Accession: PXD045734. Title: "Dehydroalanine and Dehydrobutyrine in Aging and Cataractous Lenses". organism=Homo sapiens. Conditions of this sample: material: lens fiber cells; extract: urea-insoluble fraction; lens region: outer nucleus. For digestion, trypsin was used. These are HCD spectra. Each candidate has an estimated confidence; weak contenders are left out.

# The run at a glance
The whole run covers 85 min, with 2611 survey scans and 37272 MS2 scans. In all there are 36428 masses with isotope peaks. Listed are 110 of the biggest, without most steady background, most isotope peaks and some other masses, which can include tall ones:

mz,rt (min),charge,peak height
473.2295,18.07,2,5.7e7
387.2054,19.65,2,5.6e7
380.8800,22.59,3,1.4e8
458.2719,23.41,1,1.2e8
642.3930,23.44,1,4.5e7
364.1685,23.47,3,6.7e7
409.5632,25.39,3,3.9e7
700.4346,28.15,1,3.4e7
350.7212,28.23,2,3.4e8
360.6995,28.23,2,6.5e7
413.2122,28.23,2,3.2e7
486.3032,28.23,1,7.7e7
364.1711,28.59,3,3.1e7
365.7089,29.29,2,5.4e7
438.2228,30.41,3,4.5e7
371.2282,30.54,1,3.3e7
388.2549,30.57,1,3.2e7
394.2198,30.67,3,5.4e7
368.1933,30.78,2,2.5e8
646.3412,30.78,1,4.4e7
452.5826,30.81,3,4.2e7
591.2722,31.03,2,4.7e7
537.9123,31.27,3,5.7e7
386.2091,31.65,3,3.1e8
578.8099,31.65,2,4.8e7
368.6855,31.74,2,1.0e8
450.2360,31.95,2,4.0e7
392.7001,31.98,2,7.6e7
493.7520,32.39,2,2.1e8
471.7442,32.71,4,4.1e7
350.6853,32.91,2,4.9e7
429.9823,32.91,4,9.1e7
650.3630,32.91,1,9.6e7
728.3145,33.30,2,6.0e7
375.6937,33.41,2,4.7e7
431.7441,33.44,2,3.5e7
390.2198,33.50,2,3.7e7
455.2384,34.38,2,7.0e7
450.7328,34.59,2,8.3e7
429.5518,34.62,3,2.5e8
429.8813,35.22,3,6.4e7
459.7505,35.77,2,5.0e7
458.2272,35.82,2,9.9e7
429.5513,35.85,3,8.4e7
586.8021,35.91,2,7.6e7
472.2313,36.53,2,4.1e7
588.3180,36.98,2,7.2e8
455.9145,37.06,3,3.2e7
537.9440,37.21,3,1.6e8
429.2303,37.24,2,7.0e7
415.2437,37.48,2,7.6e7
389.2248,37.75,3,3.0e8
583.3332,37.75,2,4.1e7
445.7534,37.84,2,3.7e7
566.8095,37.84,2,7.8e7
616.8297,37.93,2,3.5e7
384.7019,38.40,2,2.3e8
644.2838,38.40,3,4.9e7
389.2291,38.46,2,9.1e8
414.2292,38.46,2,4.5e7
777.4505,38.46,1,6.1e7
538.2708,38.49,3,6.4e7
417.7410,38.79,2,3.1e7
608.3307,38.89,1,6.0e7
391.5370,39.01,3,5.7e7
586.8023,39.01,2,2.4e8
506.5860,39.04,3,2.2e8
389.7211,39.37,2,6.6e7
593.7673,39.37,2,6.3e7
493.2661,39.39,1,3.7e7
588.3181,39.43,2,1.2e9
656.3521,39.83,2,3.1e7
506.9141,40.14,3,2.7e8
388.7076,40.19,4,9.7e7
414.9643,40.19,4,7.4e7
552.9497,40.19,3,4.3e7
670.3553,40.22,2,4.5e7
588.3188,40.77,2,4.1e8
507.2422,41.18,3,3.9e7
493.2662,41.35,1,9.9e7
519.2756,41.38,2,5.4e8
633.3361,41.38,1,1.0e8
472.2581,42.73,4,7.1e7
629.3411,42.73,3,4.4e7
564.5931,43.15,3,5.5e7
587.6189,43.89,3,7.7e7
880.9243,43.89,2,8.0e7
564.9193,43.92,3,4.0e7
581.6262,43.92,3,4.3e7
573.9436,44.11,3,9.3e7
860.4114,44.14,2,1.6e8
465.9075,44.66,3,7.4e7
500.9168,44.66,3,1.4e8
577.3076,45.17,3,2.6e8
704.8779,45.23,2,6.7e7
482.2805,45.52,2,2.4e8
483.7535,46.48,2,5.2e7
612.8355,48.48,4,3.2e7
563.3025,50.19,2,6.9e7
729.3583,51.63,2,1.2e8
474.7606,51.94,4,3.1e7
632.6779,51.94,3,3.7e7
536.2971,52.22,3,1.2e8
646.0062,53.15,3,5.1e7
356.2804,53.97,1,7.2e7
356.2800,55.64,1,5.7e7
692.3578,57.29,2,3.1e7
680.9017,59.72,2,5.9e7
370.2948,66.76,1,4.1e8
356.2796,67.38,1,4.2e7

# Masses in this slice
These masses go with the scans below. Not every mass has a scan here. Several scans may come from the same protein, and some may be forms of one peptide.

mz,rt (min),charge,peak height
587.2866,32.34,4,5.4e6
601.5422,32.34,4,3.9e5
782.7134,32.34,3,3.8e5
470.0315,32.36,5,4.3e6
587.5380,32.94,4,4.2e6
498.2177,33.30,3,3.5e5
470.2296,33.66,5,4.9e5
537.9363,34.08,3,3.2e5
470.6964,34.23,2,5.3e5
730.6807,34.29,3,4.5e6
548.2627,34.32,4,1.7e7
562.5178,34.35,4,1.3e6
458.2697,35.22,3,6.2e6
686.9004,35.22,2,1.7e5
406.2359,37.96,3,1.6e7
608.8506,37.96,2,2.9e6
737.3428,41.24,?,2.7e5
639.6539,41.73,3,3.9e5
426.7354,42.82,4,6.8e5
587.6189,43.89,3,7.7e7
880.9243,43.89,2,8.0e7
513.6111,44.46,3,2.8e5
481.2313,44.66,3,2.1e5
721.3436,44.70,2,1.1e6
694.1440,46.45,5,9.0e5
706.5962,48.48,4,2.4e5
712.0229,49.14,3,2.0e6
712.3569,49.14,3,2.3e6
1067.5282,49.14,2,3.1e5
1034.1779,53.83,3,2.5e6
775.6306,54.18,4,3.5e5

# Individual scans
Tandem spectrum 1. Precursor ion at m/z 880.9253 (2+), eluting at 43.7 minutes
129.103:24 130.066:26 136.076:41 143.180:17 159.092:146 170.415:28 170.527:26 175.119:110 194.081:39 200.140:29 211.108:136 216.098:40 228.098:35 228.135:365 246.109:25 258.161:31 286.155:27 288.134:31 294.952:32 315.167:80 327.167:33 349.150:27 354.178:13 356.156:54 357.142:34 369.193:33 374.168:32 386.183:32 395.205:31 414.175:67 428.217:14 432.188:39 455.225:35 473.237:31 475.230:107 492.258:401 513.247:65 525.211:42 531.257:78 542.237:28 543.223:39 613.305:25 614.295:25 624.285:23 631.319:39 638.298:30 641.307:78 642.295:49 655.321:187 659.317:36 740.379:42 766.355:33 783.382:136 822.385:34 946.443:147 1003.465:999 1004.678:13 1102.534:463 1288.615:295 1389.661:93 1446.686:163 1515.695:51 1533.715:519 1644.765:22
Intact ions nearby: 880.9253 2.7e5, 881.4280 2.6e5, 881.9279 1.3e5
Proposed sequence: VQSGTWVGYQYPGYR (prob. 99%)
Peaks accounted for:
Imm-Y 136.076
Imm-W 159.092
y1 175.119
a2 200.140
b2-NH3 211.108
int(QS) 216.098
int(SGT-H2O) 228.098
b2 228.135
int(SGT) 246.109
int(WV-CO) 258.161
int(WV) 286.155
int(TW) 288.134
b3 315.167
int(GYQ) 349.150
b4-H2O 354.178
int(QSGT) 374.168
y3 395.205
int(SGTW) 432.188
b5-H2O 455.225
b5 473.237
y4-NH3 475.230
y4 492.258
a6 631.319
y5-NH3 638.298
b6-H2O 641.307
b6-NH3 642.295
y5 655.321
b6 659.317
b7-H2O 740.379
y6-NH3 766.355
y6 783.382
y14-H2O²⁺ 822.385
y7 946.443
y8 1003.465
y9 1102.534
y10 1288.615
y11 1389.661
y12 1446.686
y13-H2O 1515.695
y13 1533.715

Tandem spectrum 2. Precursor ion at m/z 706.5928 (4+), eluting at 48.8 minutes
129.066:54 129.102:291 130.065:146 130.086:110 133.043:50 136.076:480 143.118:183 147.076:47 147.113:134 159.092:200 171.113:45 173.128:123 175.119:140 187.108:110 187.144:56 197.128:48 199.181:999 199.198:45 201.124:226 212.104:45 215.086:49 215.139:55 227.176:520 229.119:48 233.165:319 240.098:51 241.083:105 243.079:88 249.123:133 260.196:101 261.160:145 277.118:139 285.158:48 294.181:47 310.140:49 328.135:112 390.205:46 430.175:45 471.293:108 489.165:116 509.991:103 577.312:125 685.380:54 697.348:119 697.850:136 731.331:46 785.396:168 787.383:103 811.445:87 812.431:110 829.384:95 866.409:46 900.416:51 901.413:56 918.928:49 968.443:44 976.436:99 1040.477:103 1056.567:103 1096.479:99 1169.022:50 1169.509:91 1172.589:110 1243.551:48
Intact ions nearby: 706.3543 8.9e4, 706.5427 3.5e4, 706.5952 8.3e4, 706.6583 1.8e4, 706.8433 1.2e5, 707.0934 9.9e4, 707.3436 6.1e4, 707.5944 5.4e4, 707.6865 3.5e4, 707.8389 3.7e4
Proposed sequence: IIIFEQENFQ(deam)GHSHELN(deam)GPC(cam)PNLK (prob. 50%) / IIIFEQEN(deam)FQGHSHELN(deam)GPC(cam)PNLK (prob. 20%) / IIIFEQ(deam)ENFQGHSHELN(deam)GPC(cam)PNLK (prob. 5%)
Peaks accounted for (top candidate):
y1-H2O 129.102
y1-NH3 130.086
Imm-C(cam) 133.043
y1 147.113
a2 199.181
b2 227.176
y2 260.196
int(IFE) 390.205
y4 471.293
y7 785.396
y22³⁺ 866.409
y8 900.416
y8 13C 901.413
y16²⁺ 918.928
y18²⁺ 1040.477
y20²⁺ 1169.022

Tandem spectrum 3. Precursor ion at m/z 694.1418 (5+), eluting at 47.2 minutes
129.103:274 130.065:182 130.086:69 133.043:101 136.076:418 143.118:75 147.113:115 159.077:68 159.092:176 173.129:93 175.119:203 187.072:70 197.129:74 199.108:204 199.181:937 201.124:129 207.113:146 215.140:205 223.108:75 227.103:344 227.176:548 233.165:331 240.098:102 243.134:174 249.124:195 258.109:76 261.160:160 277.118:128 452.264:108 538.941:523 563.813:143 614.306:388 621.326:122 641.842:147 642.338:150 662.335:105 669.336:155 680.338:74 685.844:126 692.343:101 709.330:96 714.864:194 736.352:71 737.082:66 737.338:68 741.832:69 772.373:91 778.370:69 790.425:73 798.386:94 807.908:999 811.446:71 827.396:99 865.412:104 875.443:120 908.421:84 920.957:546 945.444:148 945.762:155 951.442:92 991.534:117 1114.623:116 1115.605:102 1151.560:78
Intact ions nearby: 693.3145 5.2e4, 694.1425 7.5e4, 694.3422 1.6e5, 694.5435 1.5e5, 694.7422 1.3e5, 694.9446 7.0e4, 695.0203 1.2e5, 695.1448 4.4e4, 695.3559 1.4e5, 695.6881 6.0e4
Proposed sequence: IIIFEQENFQGHSHELN(deam)GPC(cam)PNLKETGVEK at M+1 (prob. 65%) / IIIFEQEN(deam)FQGHSHELN(deam)GPC(cam)PNLKETGVEK (prob. 10%) / IIIFEQ(deam)ENFQGHSHELN(deam)GPC(cam)PNLKETGVEK (prob. 5%) / IIIFEQENFQ(deam)GHSHELN(deam)GPC(cam)PNLKETGVEK (prob. 5%)
Peaks accounted for (top candidate):
y1-H2O 129.103
y1-NH3 130.086
Imm-C(cam) 133.043
y1 147.113
a2 199.181
b2 227.176
y8²⁺ 452.264
y6 662.335
y13²⁺ 714.864
b13²⁺ 772.373
y7 790.425
y10 1114.623

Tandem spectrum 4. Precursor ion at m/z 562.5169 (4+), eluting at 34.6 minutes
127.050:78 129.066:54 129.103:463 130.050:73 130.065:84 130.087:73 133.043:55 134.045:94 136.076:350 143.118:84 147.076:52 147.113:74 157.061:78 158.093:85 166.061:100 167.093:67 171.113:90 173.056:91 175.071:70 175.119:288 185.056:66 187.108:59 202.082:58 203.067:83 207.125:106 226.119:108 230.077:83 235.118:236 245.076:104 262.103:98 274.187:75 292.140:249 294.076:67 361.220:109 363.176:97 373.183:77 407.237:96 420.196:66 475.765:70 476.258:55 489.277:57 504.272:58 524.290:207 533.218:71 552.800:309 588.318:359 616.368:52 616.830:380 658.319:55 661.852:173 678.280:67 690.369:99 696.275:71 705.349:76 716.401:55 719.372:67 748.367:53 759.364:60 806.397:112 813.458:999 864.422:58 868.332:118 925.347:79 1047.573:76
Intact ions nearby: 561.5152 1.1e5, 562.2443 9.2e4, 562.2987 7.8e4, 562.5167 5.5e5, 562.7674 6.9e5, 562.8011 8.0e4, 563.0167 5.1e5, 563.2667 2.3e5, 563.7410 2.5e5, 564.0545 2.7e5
Proposed sequence: unidentified

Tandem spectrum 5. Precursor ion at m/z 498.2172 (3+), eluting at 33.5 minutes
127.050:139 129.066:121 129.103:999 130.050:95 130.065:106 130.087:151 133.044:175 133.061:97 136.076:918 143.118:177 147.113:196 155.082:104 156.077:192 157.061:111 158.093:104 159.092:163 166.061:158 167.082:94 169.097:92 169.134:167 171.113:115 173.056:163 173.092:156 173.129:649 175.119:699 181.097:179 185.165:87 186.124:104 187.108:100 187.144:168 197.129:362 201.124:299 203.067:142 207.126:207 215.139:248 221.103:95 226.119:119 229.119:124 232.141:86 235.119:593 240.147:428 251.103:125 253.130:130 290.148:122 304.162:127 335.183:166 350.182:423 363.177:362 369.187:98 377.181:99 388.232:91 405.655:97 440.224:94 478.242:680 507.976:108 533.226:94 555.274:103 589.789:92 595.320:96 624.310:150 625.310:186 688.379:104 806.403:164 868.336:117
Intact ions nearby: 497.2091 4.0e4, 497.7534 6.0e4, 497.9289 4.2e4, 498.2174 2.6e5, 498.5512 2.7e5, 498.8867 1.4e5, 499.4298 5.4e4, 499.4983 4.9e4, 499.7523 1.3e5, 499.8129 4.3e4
Proposed sequence: GDYKDSSDFGAPHP (prob. 85%)
Peaks accounted for:
Imm-Y 136.076
b2 173.056
y2-H2O 235.119
y2 253.130
y3 350.182
y5 478.242
y6 625.310
b8 868.336

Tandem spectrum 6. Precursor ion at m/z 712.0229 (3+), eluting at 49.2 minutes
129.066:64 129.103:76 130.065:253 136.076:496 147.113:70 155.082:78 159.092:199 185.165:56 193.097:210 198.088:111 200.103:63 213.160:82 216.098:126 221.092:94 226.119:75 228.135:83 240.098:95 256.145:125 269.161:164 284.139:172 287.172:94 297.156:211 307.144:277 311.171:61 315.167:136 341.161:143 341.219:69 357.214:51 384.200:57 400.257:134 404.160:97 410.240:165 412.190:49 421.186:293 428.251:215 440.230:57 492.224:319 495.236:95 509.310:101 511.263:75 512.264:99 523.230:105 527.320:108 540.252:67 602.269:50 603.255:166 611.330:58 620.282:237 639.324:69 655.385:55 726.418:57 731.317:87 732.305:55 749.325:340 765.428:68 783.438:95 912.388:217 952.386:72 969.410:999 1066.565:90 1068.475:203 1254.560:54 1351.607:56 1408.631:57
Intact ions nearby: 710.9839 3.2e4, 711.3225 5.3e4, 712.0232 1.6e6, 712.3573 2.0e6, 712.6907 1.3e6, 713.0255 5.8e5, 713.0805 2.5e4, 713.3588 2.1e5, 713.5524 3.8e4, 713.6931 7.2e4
Proposed sequence: AGSVLVQAGPWVGYEQANC(cam)K (prob. 99%)
Peaks accounted for:
b2 129.066
y1-H2O 129.103
Imm-Y 136.076
y1 147.113
int(GP) 155.082
Imm-W 159.092
int(VL-CO) 185.165
int(GY-CO) 193.097
b3-H2O 198.088
int(QA) 200.103
int(VL) 213.160
b3 216.098
int(GY) 221.092
int(AGP) 226.119
int(VQ) 228.135
int(PW-CO) 256.145
int(PW) 284.139
a4 287.172
b4-H2O 297.156
y2 307.144
b4 315.167
int(GPW) 341.161
int(LVQ) 341.219
int(GSVL) 357.214
a5 400.257
y3-NH3 404.160
b5-H2O 410.240
y3 421.186
b5 428.251
int(GPWV) 440.230
y4 492.224
b6-H2O 509.310
b6 527.320
y5-NH3 603.255
y5 620.282
b8 726.418
y6-H2O 731.317
y6-NH3 732.305
y6 749.325
b9-H2O 765.428
b9 783.438
y7 912.388
y8-NH3 952.386
y8 969.410
b11 1066.565
y9 1068.475
y10 1254.560
y11 1351.607
y12 1408.631

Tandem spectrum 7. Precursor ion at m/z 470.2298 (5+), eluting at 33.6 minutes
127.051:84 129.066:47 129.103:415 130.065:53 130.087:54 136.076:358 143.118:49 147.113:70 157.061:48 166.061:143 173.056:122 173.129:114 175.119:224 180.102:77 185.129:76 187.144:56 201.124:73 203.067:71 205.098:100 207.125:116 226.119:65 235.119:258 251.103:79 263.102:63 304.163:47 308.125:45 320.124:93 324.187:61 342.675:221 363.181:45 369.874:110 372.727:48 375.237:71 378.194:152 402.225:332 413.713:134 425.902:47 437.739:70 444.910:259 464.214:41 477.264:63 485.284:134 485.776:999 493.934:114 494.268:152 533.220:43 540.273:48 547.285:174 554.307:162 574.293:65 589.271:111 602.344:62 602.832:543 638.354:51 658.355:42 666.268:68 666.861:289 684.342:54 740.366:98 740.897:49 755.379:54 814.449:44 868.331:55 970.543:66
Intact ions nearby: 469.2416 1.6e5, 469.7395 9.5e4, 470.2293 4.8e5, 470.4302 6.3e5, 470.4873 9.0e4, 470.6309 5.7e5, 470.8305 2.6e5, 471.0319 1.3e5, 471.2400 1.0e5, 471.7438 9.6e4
Proposed sequence: GDYKDSSDFGAPHPQ(deam)VQSVRR (prob. 80%) / GDYKDSSDFGAPHPQVQ(deam)SVRR (prob. 15%)
Peaks accounted for (top candidate):
int(GA) 129.066
Imm-Y 136.076
b2 173.056
y1 175.119
int(DS) 203.067
int(FG) 205.098
int(PH-CO) 207.125
int(GAP) 226.119
int(PH) 235.119
int(DF) 263.102
a3 308.125
int(DFG) 320.124
y8³⁺ 324.187
int(GAPH) 363.181
y9³⁺ 369.874
y6²⁺ 372.727
y10³⁺ 402.225
y11³⁺ 425.902
y12³⁺ 444.910
b4 464.214
y8-NH3²⁺ 477.264
y8²⁺ 485.776
y13³⁺ 493.934
y13³⁺ 13C 494.268
y9²⁺ 554.307
y10²⁺ 602.832
y11²⁺ 638.354
y12-NH3²⁺ 658.355
b6 666.268
y12²⁺ 666.861
b8 868.331
y8 970.543

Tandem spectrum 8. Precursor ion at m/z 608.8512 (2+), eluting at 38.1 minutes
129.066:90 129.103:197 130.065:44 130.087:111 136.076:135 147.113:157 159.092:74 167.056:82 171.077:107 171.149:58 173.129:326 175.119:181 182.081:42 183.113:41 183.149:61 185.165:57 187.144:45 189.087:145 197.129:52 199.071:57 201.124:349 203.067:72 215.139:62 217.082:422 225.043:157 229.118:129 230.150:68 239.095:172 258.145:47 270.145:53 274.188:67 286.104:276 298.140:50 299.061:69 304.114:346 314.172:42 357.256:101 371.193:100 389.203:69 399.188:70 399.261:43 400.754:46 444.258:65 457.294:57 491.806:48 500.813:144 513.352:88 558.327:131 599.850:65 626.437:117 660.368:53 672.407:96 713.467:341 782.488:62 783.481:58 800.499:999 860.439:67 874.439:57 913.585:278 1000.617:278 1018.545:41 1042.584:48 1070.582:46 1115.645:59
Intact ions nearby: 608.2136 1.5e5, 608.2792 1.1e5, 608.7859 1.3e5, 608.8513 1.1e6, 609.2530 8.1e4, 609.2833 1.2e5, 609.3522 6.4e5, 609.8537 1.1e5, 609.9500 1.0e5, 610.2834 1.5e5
Proposed sequence: TDSLSSLRPIK (prob. 99%)
Peaks accounted for:
y1-H2O 129.103
y1-NH3 130.087
y1 147.113
int(SL-CO) 173.129
int(SL-H2O) 183.113
a2 189.087
b2-H2O 199.071
int(SL) 201.124
int(DS) 203.067
b2 217.082
b3-H2O 286.104
b3 304.114
b4-H2O 399.188
y7²⁺ 400.754
int(SSLR) 444.258
y8²⁺ 457.294
y9-H2O²⁺ 491.806
y9²⁺ 500.813
y4 513.352
y10²⁺ 558.327
precursor-H2O²⁺ 599.850
y5 626.437
y6 713.467
y7-H2O 782.488
y7-NH3 783.481
y7 800.499
y8 913.585
y9 1000.617
a10 1042.584
b10 1070.582
y10 1115.645

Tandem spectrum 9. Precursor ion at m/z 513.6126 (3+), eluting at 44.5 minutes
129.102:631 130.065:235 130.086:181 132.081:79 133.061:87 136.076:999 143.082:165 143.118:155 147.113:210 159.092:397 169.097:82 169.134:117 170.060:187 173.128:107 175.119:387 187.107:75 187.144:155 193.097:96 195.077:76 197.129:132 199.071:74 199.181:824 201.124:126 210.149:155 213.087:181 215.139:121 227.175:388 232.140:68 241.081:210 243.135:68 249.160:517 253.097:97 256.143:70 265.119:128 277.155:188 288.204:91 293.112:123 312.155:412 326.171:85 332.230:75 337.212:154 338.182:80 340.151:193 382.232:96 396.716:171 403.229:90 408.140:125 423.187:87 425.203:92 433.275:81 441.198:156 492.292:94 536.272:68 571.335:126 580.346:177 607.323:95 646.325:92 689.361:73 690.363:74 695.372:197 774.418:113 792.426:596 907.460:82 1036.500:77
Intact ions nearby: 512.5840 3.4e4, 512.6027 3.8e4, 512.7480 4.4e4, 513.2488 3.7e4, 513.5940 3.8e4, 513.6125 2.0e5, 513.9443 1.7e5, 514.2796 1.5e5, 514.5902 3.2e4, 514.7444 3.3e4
Proposed sequence: IILYEN(deam)PN(deam)FTGKK (prob. 95%)
Peaks accounted for:
y1-H2O 129.102
y1-NH3 130.086
Imm-Y 136.076
y1 147.113
a2 199.181
b2 227.175
y3 332.230
y7²⁺ 396.716
int(YEN(deam)) 408.140
y4 433.275
y5 580.346
int(PN(deam)FTGK) 646.325
y6 695.372
y7-H2O 774.418
y7 792.426
y8 907.460
y9 1036.500

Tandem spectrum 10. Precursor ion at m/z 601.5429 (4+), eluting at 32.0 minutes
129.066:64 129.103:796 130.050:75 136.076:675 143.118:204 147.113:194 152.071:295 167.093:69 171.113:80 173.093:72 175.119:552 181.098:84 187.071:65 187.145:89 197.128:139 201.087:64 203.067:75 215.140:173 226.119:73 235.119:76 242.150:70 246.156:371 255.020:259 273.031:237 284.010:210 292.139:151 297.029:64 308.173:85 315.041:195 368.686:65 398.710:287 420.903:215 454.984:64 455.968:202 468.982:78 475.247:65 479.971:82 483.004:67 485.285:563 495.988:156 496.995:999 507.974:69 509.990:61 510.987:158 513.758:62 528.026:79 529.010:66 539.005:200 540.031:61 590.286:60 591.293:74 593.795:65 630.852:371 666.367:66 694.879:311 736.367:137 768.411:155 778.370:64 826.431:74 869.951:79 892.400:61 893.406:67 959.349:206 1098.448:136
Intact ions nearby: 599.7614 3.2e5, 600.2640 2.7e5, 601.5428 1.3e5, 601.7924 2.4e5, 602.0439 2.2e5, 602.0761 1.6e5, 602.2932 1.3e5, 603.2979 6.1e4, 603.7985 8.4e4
Proposed sequence: GDYKDSSDFGAPH(cam)PQVQSVRR (prob. 40%)
Peaks accounted for:
Imm-Y 136.076
y1 175.119
int(GAP) 226.119
y10³⁺ 420.903
y8²⁺ 485.285
y10²⁺ 630.852
y11²⁺ 666.367
y12²⁺ 694.879
y13²⁺ 768.411

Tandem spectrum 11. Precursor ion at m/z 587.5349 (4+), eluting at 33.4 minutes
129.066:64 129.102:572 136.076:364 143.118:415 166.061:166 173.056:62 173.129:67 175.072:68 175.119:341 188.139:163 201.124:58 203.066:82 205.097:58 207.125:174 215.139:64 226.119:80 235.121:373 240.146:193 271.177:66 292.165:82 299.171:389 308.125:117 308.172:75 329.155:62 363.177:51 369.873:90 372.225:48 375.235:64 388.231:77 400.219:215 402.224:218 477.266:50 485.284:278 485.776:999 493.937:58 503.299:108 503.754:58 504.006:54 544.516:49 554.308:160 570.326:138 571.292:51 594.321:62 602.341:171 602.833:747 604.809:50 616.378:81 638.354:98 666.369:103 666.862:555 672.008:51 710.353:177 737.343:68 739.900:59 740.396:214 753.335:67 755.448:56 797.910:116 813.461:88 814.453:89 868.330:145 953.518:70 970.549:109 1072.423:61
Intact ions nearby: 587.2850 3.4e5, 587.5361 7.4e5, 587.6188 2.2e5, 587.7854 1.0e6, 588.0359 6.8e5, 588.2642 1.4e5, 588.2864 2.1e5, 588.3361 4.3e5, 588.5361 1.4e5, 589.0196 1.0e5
Proposed sequence: GDYKDSSDFGAPHPQVQ(deam)SVRR (prob. 50%) / GDYKDSSDFGAPHPQ(deam)VQSVRR (prob. 35%)
Peaks accounted for (top candidate):
int(GA) 129.066
Imm-Y 136.076
b2 173.056
int(SS) 175.072
y1 175.119
int(DS) 203.066
int(FG) 205.097
int(PH-CO) 207.125
int(PQ) 226.119
int(PH) 235.121
int(YK) 292.165
a3 308.125
int(HPQ) 363.177
y9³⁺ 369.873
y10³⁺ 402.224
y8-NH3²⁺ 477.266
y8²⁺ 485.776
y13³⁺ 493.937
y18⁴⁺ 503.754
y18⁴⁺ 13C 504.006
y9²⁺ 554.308
y10-NH3²⁺ 594.321
y10²⁺ 602.833
y11²⁺ 638.354
y12²⁺ 666.862
y13²⁺ 740.396
y14²⁺ 797.910
b8 868.330
y8-NH3 953.518
y8 970.549
b10 1072.423

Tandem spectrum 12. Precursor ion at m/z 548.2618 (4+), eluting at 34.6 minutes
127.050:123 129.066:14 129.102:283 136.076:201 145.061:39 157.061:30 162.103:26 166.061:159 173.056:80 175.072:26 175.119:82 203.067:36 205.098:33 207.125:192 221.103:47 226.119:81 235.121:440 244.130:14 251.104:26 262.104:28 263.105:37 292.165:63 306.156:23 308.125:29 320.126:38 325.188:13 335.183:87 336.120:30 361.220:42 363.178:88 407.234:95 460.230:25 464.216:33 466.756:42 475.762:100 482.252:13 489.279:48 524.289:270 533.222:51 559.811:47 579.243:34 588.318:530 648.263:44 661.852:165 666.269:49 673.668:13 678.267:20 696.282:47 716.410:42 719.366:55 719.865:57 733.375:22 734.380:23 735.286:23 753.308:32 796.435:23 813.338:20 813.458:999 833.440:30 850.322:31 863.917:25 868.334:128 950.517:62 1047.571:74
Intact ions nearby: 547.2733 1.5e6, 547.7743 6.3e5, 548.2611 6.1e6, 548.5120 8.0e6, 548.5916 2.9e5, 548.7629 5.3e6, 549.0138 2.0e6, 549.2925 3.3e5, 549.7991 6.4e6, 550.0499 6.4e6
Against scan 5, the neutral mass is about 697.39 Da heavier. Shared peaks include that scan's b2 and b8. Moved by the same mass: that scan's y2 to 950.517 (y8 here), y3 to 1047.571 (y9 here).
Proposed sequence: GDYKDSSDFGAPHPQVQSVR (prob. 99%)
Peaks accounted for:
int(GA) 129.066
Imm-Y 136.076
a2 145.061
int(SS-H2O) 157.061
b2 173.056
int(SS) 175.072
y1 175.119
int(DS) 203.067
int(FG) 205.098
int(PH-CO) 207.125
int(PQ) 226.119
int(PH) 235.121
int(KD) 244.130
int(DF) 263.105
int(YK) 292.165
int(APH) 306.156
a3 308.125
int(DFG) 320.126
int(PQV) 325.188
b3 336.120
y3 361.220
int(HPQ) 363.178
y7²⁺ 407.234
int(PHPQ) 460.230
b4 464.216
y8-H2O²⁺ 466.756
y8²⁺ 475.762
y4 489.279
y9²⁺ 524.289
y10²⁺ 559.811
b5 579.243
y11²⁺ 588.318
b6-H2O 648.263
y12²⁺ 661.852
b6 666.269
y6 716.410
y13²⁺ 719.366
y13²⁺ 13C 719.865
b7 753.308
y7-NH3 796.435
y7 813.458
b8-H2O 850.322
y16²⁺ 863.917
b8 868.334
y8 950.517
y9 1047.571

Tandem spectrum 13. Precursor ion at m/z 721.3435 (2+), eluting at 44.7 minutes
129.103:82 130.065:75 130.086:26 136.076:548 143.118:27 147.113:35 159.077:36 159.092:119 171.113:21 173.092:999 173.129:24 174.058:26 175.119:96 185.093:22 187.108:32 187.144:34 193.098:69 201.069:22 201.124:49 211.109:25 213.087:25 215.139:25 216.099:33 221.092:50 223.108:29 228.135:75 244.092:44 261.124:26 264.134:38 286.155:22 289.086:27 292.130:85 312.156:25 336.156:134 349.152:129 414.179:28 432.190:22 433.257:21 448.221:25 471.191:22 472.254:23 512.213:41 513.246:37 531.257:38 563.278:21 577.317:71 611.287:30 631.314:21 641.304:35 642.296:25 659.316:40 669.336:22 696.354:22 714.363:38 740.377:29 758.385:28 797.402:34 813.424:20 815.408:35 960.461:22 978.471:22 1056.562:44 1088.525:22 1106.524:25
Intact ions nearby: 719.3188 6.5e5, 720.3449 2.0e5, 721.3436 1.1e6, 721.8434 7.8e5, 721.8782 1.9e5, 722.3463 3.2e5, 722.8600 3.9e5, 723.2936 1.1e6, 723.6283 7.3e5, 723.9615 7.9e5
Compared with scan 1, this peptide measures about 319.16 Da lighter. Recurring here: scan 1's b2 and b6. Moved by the same mass: that scan's y4 to 173.092 (y2 here), y5 to 336.156 (y3 here).
Proposed sequence: VQSGTWVGYQYPG (prob. 99%)
Peaks accounted for:
Imm-Y 136.076
int(GT) 159.077
Imm-W 159.092
y2 173.092
int(GY-CO) 193.098
b2-NH3 211.109
int(QS) 216.099
int(GY) 221.092
b2 228.135
int(YP) 261.124
int(YQ-CO) 264.134
int(WV) 286.155
int(YQ) 292.130
y3 336.156
int(GYQ) 349.152
int(SGTW) 432.190
int(VGYQ) 448.221
int(GYQY) 512.213
b6-H2O 641.304
b6-NH3 642.296
b6 659.316
b7-H2O 740.377
b7 758.385
b8-H2O 797.402
b8 815.408
b9-H2O 960.461
b9 978.471
b10-H2O 1088.525
b10 1106.524

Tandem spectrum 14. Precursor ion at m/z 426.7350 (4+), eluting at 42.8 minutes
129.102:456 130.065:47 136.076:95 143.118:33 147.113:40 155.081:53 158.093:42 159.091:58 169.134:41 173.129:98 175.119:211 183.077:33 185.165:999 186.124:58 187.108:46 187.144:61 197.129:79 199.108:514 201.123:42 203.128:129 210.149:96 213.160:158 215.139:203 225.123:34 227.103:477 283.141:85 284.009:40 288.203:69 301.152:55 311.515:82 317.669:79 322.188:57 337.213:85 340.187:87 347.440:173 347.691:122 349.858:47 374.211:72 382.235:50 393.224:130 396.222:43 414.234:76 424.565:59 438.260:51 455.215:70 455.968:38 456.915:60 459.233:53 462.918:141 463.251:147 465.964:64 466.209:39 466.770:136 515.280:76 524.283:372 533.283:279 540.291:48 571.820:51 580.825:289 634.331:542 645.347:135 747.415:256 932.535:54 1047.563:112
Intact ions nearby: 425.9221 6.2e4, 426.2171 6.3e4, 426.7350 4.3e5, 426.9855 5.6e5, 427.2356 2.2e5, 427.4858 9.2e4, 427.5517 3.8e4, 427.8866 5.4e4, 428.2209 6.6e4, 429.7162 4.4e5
Proposed sequence: no confident match

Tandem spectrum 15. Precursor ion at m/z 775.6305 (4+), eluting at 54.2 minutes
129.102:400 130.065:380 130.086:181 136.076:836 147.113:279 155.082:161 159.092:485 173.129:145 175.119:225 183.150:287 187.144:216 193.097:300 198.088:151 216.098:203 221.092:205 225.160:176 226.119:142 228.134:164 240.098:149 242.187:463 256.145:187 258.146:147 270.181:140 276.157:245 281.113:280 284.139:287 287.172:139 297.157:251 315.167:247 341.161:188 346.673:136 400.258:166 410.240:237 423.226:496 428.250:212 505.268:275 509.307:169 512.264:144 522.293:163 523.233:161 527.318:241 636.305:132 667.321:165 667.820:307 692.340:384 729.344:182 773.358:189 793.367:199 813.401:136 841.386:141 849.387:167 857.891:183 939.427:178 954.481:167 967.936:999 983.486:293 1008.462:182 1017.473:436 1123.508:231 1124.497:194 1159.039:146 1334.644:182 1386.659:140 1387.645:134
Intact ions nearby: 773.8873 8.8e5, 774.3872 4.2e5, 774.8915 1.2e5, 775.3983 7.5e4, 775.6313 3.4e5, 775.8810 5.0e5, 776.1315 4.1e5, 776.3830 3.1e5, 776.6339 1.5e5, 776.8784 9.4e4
Compared with scan 6, the neutral mass is about 965.45 Da heavier. The peaks in common include that scan's b3, b4, b5, b6 and y1. Moved by the same mass: that scan's y3 to 1386.659 (y11 here).
Proposed sequence: AGSVLVQAGPWVGYEQAN(deam)C(cam)KGEQFVFEK (prob. 95%)
Peaks accounted for:
y1-H2O 129.102
y1-NH3 130.086
Imm-Y 136.076
y1 147.113
int(GP) 155.082
Imm-W 159.092
int(GY-CO) 193.097
b3-H2O 198.088
b3 216.098
int(GY) 221.092
int(AGP) 226.119
int(VQ) 228.134
int(PW-CO) 256.145
y2-H2O 258.146
y2 276.157
int(PW) 284.139
a4 287.172
b4-H2O 297.157
b4 315.167
int(GPW) 341.161
a5 400.258
b5-H2O 410.240
y3 423.226
b5 428.250
y4-NH3 505.268
b6-H2O 509.307
y4 522.293
b6 527.318
y10²⁺ 636.305
y12²⁺ 729.344
y13²⁺ 793.367
y14-NH3²⁺ 849.387
y14²⁺ 857.891
y15²⁺ 939.427
y16²⁺ 967.936
y8 983.486
y17-H2O²⁺ 1008.462
y17²⁺ 1017.473
y19²⁺ 1159.039
y11 1386.659

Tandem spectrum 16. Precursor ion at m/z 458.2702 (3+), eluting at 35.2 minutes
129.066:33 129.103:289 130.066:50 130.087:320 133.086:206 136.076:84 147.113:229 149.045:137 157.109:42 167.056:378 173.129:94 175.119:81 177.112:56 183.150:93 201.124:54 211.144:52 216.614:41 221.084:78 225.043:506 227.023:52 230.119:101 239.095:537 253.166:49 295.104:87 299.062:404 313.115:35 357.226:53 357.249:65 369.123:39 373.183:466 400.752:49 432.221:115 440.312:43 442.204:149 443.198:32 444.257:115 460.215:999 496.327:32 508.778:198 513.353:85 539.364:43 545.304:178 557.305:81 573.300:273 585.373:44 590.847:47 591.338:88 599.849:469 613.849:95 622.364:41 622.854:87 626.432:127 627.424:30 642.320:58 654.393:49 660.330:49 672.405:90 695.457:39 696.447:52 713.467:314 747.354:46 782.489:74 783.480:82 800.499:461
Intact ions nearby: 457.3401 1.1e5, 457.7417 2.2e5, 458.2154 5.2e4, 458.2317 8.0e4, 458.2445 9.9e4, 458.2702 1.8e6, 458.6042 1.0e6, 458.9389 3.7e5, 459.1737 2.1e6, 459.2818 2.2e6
Relative to scan 8, the neutral mass is about 156.10 Da heavier. Recurring here: that scan's y1, y4, y5, y6, y7 and y7²⁺. Shifted by that mass: that scan's b2 to 373.183 (b3 here), b3 to 460.215 (b4 here).
Proposed sequence: RTDSLSSLRPIK (prob. 99%)
Peaks accounted for:
y1-H2O 129.103
y1-NH3 130.087
y1 147.113
int(SL-CO) 173.129
int(PI-CO) 183.150
int(SL) 201.124
int(PI) 211.144
int(SLR) 357.226
y3 357.249
b3 373.183
y7²⁺ 400.752
a4 432.221
b4-H2O 442.204
int(SSLR) 444.257
b4 460.215
y4-NH3 496.327
b9²⁺ 508.778
y4 513.353
a5 545.304
b10²⁺ 557.305
b5 573.300
y11-H2O²⁺ 599.849
b11²⁺ 613.849
y5 626.432
b6-H2O 642.320
b6 660.330
y6-H2O 695.457
y6-NH3 696.447
y6 713.467
y7-H2O 782.489
y7-NH3 783.480
y7 800.499

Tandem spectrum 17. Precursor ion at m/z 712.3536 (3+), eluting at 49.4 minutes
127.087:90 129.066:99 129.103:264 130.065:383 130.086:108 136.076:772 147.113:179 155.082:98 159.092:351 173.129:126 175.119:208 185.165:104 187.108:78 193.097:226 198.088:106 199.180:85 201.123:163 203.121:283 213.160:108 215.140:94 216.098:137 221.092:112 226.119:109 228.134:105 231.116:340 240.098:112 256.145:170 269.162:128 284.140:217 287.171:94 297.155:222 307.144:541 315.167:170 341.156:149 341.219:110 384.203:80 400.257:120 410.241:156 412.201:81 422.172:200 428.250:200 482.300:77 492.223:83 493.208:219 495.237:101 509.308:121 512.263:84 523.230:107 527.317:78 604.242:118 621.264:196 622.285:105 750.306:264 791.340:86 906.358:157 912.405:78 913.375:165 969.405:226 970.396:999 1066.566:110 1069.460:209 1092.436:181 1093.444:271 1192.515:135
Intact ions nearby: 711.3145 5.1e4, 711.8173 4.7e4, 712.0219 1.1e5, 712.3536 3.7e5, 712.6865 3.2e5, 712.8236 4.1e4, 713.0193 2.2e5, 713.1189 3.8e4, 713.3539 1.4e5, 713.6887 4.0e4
Against scan 6, the neutral mass is about 0.99 Da heavier. Recurring here: that scan's b2, b3, b4, b5, b6, b11, y1 and y2. Moved by the same mass: scan 6's y3 to 422.172, y4 to 493.208, y5 to 621.264, y6 to 750.306, y7 to 913.375.
Proposed sequence: AGSVLVQAGPWVGYEQAN(deam)C(cam)K (prob. 90%)
Peaks accounted for:
int(GP-CO) 127.087
b2 129.066
y1-H2O 129.103
y1-NH3 130.086
Imm-Y 136.076
y1 147.113
int(GP) 155.082
Imm-W 159.092
int(VL-CO) 185.165
int(SV) 187.108
int(GY-CO) 193.097
b3-H2O 198.088
int(VL) 213.160
b3 216.098
int(GY) 221.092
int(AGP) 226.119
int(VQ) 228.134
int(PW-CO) 256.145
int(PW) 284.140
a4 287.171
b4-H2O 297.155
y2 307.144
b4 315.167
int(LVQ) 341.219
a5 400.257
b5-H2O 410.241
int(AGPW) 412.201
y3 422.172
b5 428.250
y4 493.208
b6-H2O 509.308
b6 527.317
y5-NH3 604.242
y5 621.264
y6 750.306
y7 913.375
y8 970.396
b11 1066.566
y9 1069.460

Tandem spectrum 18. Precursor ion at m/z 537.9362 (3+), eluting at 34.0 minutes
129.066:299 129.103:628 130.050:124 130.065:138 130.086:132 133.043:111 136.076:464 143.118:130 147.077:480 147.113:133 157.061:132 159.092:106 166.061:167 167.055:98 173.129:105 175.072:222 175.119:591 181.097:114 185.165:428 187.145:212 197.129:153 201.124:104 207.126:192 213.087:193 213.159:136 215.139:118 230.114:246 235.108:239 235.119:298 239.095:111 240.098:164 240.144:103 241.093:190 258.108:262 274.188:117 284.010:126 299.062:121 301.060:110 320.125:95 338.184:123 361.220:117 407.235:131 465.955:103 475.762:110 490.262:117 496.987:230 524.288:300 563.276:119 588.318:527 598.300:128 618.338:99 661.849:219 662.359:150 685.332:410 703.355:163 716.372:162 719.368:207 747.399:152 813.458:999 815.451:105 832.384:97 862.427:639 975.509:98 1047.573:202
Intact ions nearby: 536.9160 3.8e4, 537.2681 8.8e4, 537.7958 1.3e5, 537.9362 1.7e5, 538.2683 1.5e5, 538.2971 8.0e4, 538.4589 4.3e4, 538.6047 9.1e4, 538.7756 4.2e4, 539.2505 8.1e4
Compared with scan 12, this peptide measures about 578.23 Da lighter. Recurring here: scan 12's y7, y7²⁺, y8²⁺, y9, y9²⁺, y11²⁺, y12²⁺ and y13²⁺. Moved by the same mass: scan 12's b7 to 175.072 (b2 here).
Proposed sequence: SSDFGAPHPQVQSVR (prob. 99%)
Peaks accounted for:
a2 147.077
b2-H2O 157.061
b2 175.072
y1 175.119
y2 274.188
int(DFG) 320.125
y3 361.220
y7²⁺ 407.235
y8²⁺ 475.762
y9²⁺ 524.288
y11²⁺ 588.318
y12²⁺ 661.849
y13²⁺ 719.368
y7 813.458
y9 1047.573

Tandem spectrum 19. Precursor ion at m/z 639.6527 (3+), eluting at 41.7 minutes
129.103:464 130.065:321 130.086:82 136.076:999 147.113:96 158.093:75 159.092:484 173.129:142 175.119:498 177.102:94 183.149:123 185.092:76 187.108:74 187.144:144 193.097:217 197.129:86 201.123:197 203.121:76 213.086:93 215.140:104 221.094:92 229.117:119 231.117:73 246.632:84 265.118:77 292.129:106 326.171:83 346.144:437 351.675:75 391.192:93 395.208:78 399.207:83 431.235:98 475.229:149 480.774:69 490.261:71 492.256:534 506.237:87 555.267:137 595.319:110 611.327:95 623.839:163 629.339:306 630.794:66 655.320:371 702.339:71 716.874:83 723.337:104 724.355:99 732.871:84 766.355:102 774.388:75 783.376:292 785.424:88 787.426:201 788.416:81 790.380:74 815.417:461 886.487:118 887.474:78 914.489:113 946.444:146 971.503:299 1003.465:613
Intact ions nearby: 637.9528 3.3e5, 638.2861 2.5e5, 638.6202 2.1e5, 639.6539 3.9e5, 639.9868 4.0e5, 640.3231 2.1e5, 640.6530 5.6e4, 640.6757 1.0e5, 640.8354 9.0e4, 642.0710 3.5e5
Compared with scan 1, this peptide measures about 156.10 Da heavier. Shared peaks include scan 1's y1, y3, y4, y5, y6, y7 and y8. Shifted by that mass: scan 1's b5 to 629.339 (b6 here), b6 to 815.417 (b7 here).
Proposed sequence: RVQSGTWVGYQYPGYR (prob. 99%)
Peaks accounted for:
Imm-Y 136.076
y1-NH3 158.093
Imm-W 159.092
y1 175.119
int(GY-CO) 193.097
int(GY) 221.094
y4²⁺ 246.632
int(YQ) 292.129
y3 395.208
b7-H2O²⁺ 399.207
y4-NH3 475.229
y4 492.256
int(WVGY) 506.237
b6-H2O 611.327
b6 629.339
y5 655.320
y6-NH3 766.355
y6 783.376
a7 787.426
b14²⁺ 790.380
b7 815.417
a8 886.487
b8 914.489
y7 946.444
b9 971.503
y8 1003.465

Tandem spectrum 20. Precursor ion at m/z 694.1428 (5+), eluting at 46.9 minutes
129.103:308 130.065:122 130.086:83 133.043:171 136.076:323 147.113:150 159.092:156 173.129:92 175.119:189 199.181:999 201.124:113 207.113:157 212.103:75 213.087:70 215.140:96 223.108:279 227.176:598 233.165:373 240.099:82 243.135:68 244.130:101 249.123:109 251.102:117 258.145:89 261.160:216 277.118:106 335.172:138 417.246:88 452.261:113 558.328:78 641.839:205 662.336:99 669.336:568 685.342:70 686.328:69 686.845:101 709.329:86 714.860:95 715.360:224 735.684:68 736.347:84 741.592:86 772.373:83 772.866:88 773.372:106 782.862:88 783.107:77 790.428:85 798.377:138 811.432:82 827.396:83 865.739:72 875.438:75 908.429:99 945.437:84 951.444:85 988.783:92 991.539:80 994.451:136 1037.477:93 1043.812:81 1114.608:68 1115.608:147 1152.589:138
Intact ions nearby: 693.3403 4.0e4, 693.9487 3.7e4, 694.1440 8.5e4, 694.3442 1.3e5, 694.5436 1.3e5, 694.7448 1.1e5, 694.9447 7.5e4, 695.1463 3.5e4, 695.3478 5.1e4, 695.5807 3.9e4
Proposed sequence: IIIFEQENFQGHSHELN(deam)GPC(cam)PNLKETGVEK at M+1 (prob. 25%) / IIIFEQENFQGHSHELNGPC(cam)PN(deam)LKETGVEK at M+1 (prob. 25%) / IIIFEQENFQGHSHELN(deam)GPC(cam)PN(deam)LKETGVEK (prob. 20%)
Peaks accounted for (top candidate):
y1-H2O 129.103
y1-NH3 130.086
Imm-C(cam) 133.043
y1 147.113
a2 199.181
b2 227.176
y2-H2O 258.145
y8²⁺ 452.261
y6 662.336
y13²⁺ 714.860
y13²⁺ 13C 715.360
b13²⁺ 772.373
y7 790.428
y10 1114.608
y10 13C 1115.608

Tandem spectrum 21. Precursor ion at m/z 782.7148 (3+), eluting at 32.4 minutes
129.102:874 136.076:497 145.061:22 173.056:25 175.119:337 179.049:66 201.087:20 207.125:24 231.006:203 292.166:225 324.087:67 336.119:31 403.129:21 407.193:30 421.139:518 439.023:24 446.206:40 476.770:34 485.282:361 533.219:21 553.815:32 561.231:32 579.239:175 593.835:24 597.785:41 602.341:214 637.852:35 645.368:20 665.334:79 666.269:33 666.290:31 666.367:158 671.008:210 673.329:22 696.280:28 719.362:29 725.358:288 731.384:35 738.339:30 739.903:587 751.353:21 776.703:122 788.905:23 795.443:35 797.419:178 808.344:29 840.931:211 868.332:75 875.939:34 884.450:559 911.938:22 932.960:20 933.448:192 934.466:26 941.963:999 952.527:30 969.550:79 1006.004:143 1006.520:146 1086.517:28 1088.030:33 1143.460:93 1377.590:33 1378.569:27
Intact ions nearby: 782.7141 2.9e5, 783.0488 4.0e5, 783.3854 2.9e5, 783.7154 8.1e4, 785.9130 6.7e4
Against scan 12, this peptide measures about 156.10 Da heavier. The peaks in common include scan 12's b2, b3, b5, b6, b8 and y1. Moved by the same mass, divided by the ion's charge: scan 12's y7 to 969.550 (y8 here), y7²⁺ to 485.282 (y8²⁺ here), y8²⁺ to 553.815 (y9²⁺ here), y9²⁺ to 602.341 (y10²⁺ here), y10²⁺ to 637.852 (y11²⁺ here).
Proposed sequence: GDYKDSSDFGAPHPQVQSVRR (prob. 99%)
Peaks accounted for:
Imm-Y 136.076
a2 145.061
b2 173.056
y1 175.119
int(YK) 292.166
b3 336.119
int(DYK) 407.193
b4-H2O 446.206
y8-NH3²⁺ 476.770
y8²⁺ 485.282
y9²⁺ 553.815
b5-H2O 561.231
b5 579.239
y10-NH3²⁺ 593.835
y10²⁺ 602.341
y11²⁺ 637.852
y5 645.368
b6 666.269
y12²⁺ 666.367
y18³⁺ 671.008
y19³⁺ 725.358
y13-NH3²⁺ 731.384
y13²⁺ 739.903
precursor-H2O³⁺ 776.703
y14-NH3²⁺ 788.905
y14²⁺ 797.419
y15²⁺ 840.931
b8 868.332
y16-NH3²⁺ 875.939
y16²⁺ 884.450
y17-H2O²⁺ 932.960
y17-NH3²⁺ 933.448
y17²⁺ 941.963
y8-NH3 952.527
y8 969.550
y18²⁺ 1006.004
b20²⁺ 1086.517
b11 1143.460
b13 1377.590

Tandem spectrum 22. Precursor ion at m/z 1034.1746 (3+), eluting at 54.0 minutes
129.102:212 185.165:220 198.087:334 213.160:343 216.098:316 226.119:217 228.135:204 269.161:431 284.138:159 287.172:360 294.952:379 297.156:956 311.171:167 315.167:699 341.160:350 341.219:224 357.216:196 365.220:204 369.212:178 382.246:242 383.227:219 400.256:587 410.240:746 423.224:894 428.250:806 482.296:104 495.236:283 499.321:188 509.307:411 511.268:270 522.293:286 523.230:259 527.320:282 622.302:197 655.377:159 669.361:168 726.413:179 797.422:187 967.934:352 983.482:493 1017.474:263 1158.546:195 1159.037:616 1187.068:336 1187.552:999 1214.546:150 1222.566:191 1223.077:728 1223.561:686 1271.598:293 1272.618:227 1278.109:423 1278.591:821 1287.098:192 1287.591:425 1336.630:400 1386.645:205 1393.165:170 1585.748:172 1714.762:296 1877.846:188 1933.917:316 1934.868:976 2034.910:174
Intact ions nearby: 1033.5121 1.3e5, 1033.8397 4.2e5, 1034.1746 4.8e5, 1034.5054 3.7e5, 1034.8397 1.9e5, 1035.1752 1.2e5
Proposed sequence: AGSVLVQAGPWVGYEQAN(deam)C(cam)KGEQFVFEK at M+1 (prob. 90%)
Peaks accounted for:
y1-H2O 129.102
int(VL-CO) 185.165
b3-H2O 198.087
int(VL) 213.160
b3 216.098
int(AGP) 226.119
int(VQ) 228.135
int(PW) 284.138
a4 287.172
b4-H2O 297.156
b4 315.167
int(GPW) 341.160
int(LVQ) 341.219
int(GSVL) 357.216
a5 400.256
b5-H2O 410.240
y3 423.224
b5 428.250
a6 499.321
b6-H2O 509.307
y4 522.293
b6 527.320
b7 655.377
y5 669.361
b8 726.413
y6 797.422
y16²⁺ 967.934
y8 983.482
y17²⁺ 1017.474
y19²⁺ 1159.037
y20²⁺ 1187.552
y21-NH3²⁺ 1214.546
y21²⁺ 1223.077
y10 1271.598
y22-H2O²⁺ 1278.109
y22-NH3²⁺ 1278.591
y22²⁺ 1287.098
y22²⁺ 13C 1287.591
y23²⁺ 1336.630
y11 1386.645
y24²⁺ 1393.165
y13 1585.748
y14 1714.762
y15 1877.846
y16 1934.868

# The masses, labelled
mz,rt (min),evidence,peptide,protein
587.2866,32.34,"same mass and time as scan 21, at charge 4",GDYKDSSDFGAPHPQVQSVRR,CRYBB2
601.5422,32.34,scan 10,GDYKDSSDFGAPH(cam)PQVQSVRR (only a guess),"CRYBB2, if the peptide is right"
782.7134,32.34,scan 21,GDYKDSSDFGAPHPQVQSVRR,CRYBB2
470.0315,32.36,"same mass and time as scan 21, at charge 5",GDYKDSSDFGAPHPQVQSVRR,CRYBB2
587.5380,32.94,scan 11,GDYKDSSDFGAPHPQVQ(deam)SVRR (site uncertain),CRYBB2
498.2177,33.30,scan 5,GDYKDSSDFGAPHP,CRYBB2
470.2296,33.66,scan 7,GDYKDSSDFGAPHPQ(deam)VQSVRR (site uncertain),CRYBB2
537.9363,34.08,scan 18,SSDFGAPHPQVQSVR,CRYBB2
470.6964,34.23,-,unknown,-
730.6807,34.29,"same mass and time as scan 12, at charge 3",GDYKDSSDFGAPHPQVQSVR,CRYBB2
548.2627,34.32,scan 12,GDYKDSSDFGAPHPQVQSVR,CRYBB2
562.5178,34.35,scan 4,unknown,-
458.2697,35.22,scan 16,RTDSLSSLRPIK,CRYBB2
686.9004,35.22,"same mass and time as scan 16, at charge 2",RTDSLSSLRPIK,CRYBB2
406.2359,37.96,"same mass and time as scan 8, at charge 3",TDSLSSLRPIK,CRYBB2
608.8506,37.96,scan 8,TDSLSSLRPIK,CRYBB2
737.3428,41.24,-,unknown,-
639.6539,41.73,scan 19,RVQSGTWVGYQYPGYR,CRYBB2
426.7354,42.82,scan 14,unknown,-
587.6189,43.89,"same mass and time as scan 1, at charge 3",VQSGTWVGYQYPGYR,CRYBB2
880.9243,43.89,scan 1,VQSGTWVGYQYPGYR,CRYBB2
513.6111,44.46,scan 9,IILYEN(deam)PN(deam)FTGKK,CRYBB2
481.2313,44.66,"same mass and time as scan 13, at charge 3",VQSGTWVGYQYPG,CRYBB2
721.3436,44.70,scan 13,VQSGTWVGYQYPG,CRYBB2
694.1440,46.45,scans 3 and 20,IIIFEQENFQGHSHELN(deam)GPC(cam)PNLKETGVEK at M+1 (modification uncertain),CRYBB2
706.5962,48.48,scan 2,IIIFEQENFQ(deam)GHSHELN(deam)GPC(cam)PNLK (uncertain),"CRYBB2, if the peptide is right"
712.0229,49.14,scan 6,AGSVLVQAGPWVGYEQANC(cam)K,CRYBB2
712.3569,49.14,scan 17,AGSVLVQAGPWVGYEQAN(deam)C(cam)K,CRYBB2
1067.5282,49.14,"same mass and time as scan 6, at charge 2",AGSVLVQAGPWVGYEQANC(cam)K,CRYBB2
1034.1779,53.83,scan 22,AGSVLVQAGPWVGYEQAN(deam)C(cam)KGEQFVFEK at M+1,CRYBB2
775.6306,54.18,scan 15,AGSVLVQAGPWVGYEQAN(deam)C(cam)KGEQFVFEK,CRYBB2

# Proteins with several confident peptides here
- Scans 1, 3, 5, 6, 7, 8, 9, 11, 12, 13, 15, 16, 17, 18, 19, 21 and 22: 13 peptides of Beta-crystallin B2 (CRYBB2, P43320). These scans cover residues 19-76, 90-101, 109-121, 145-160 and 169-189 of its 205 residues. Scans 2, 10 and 20 may belong here too.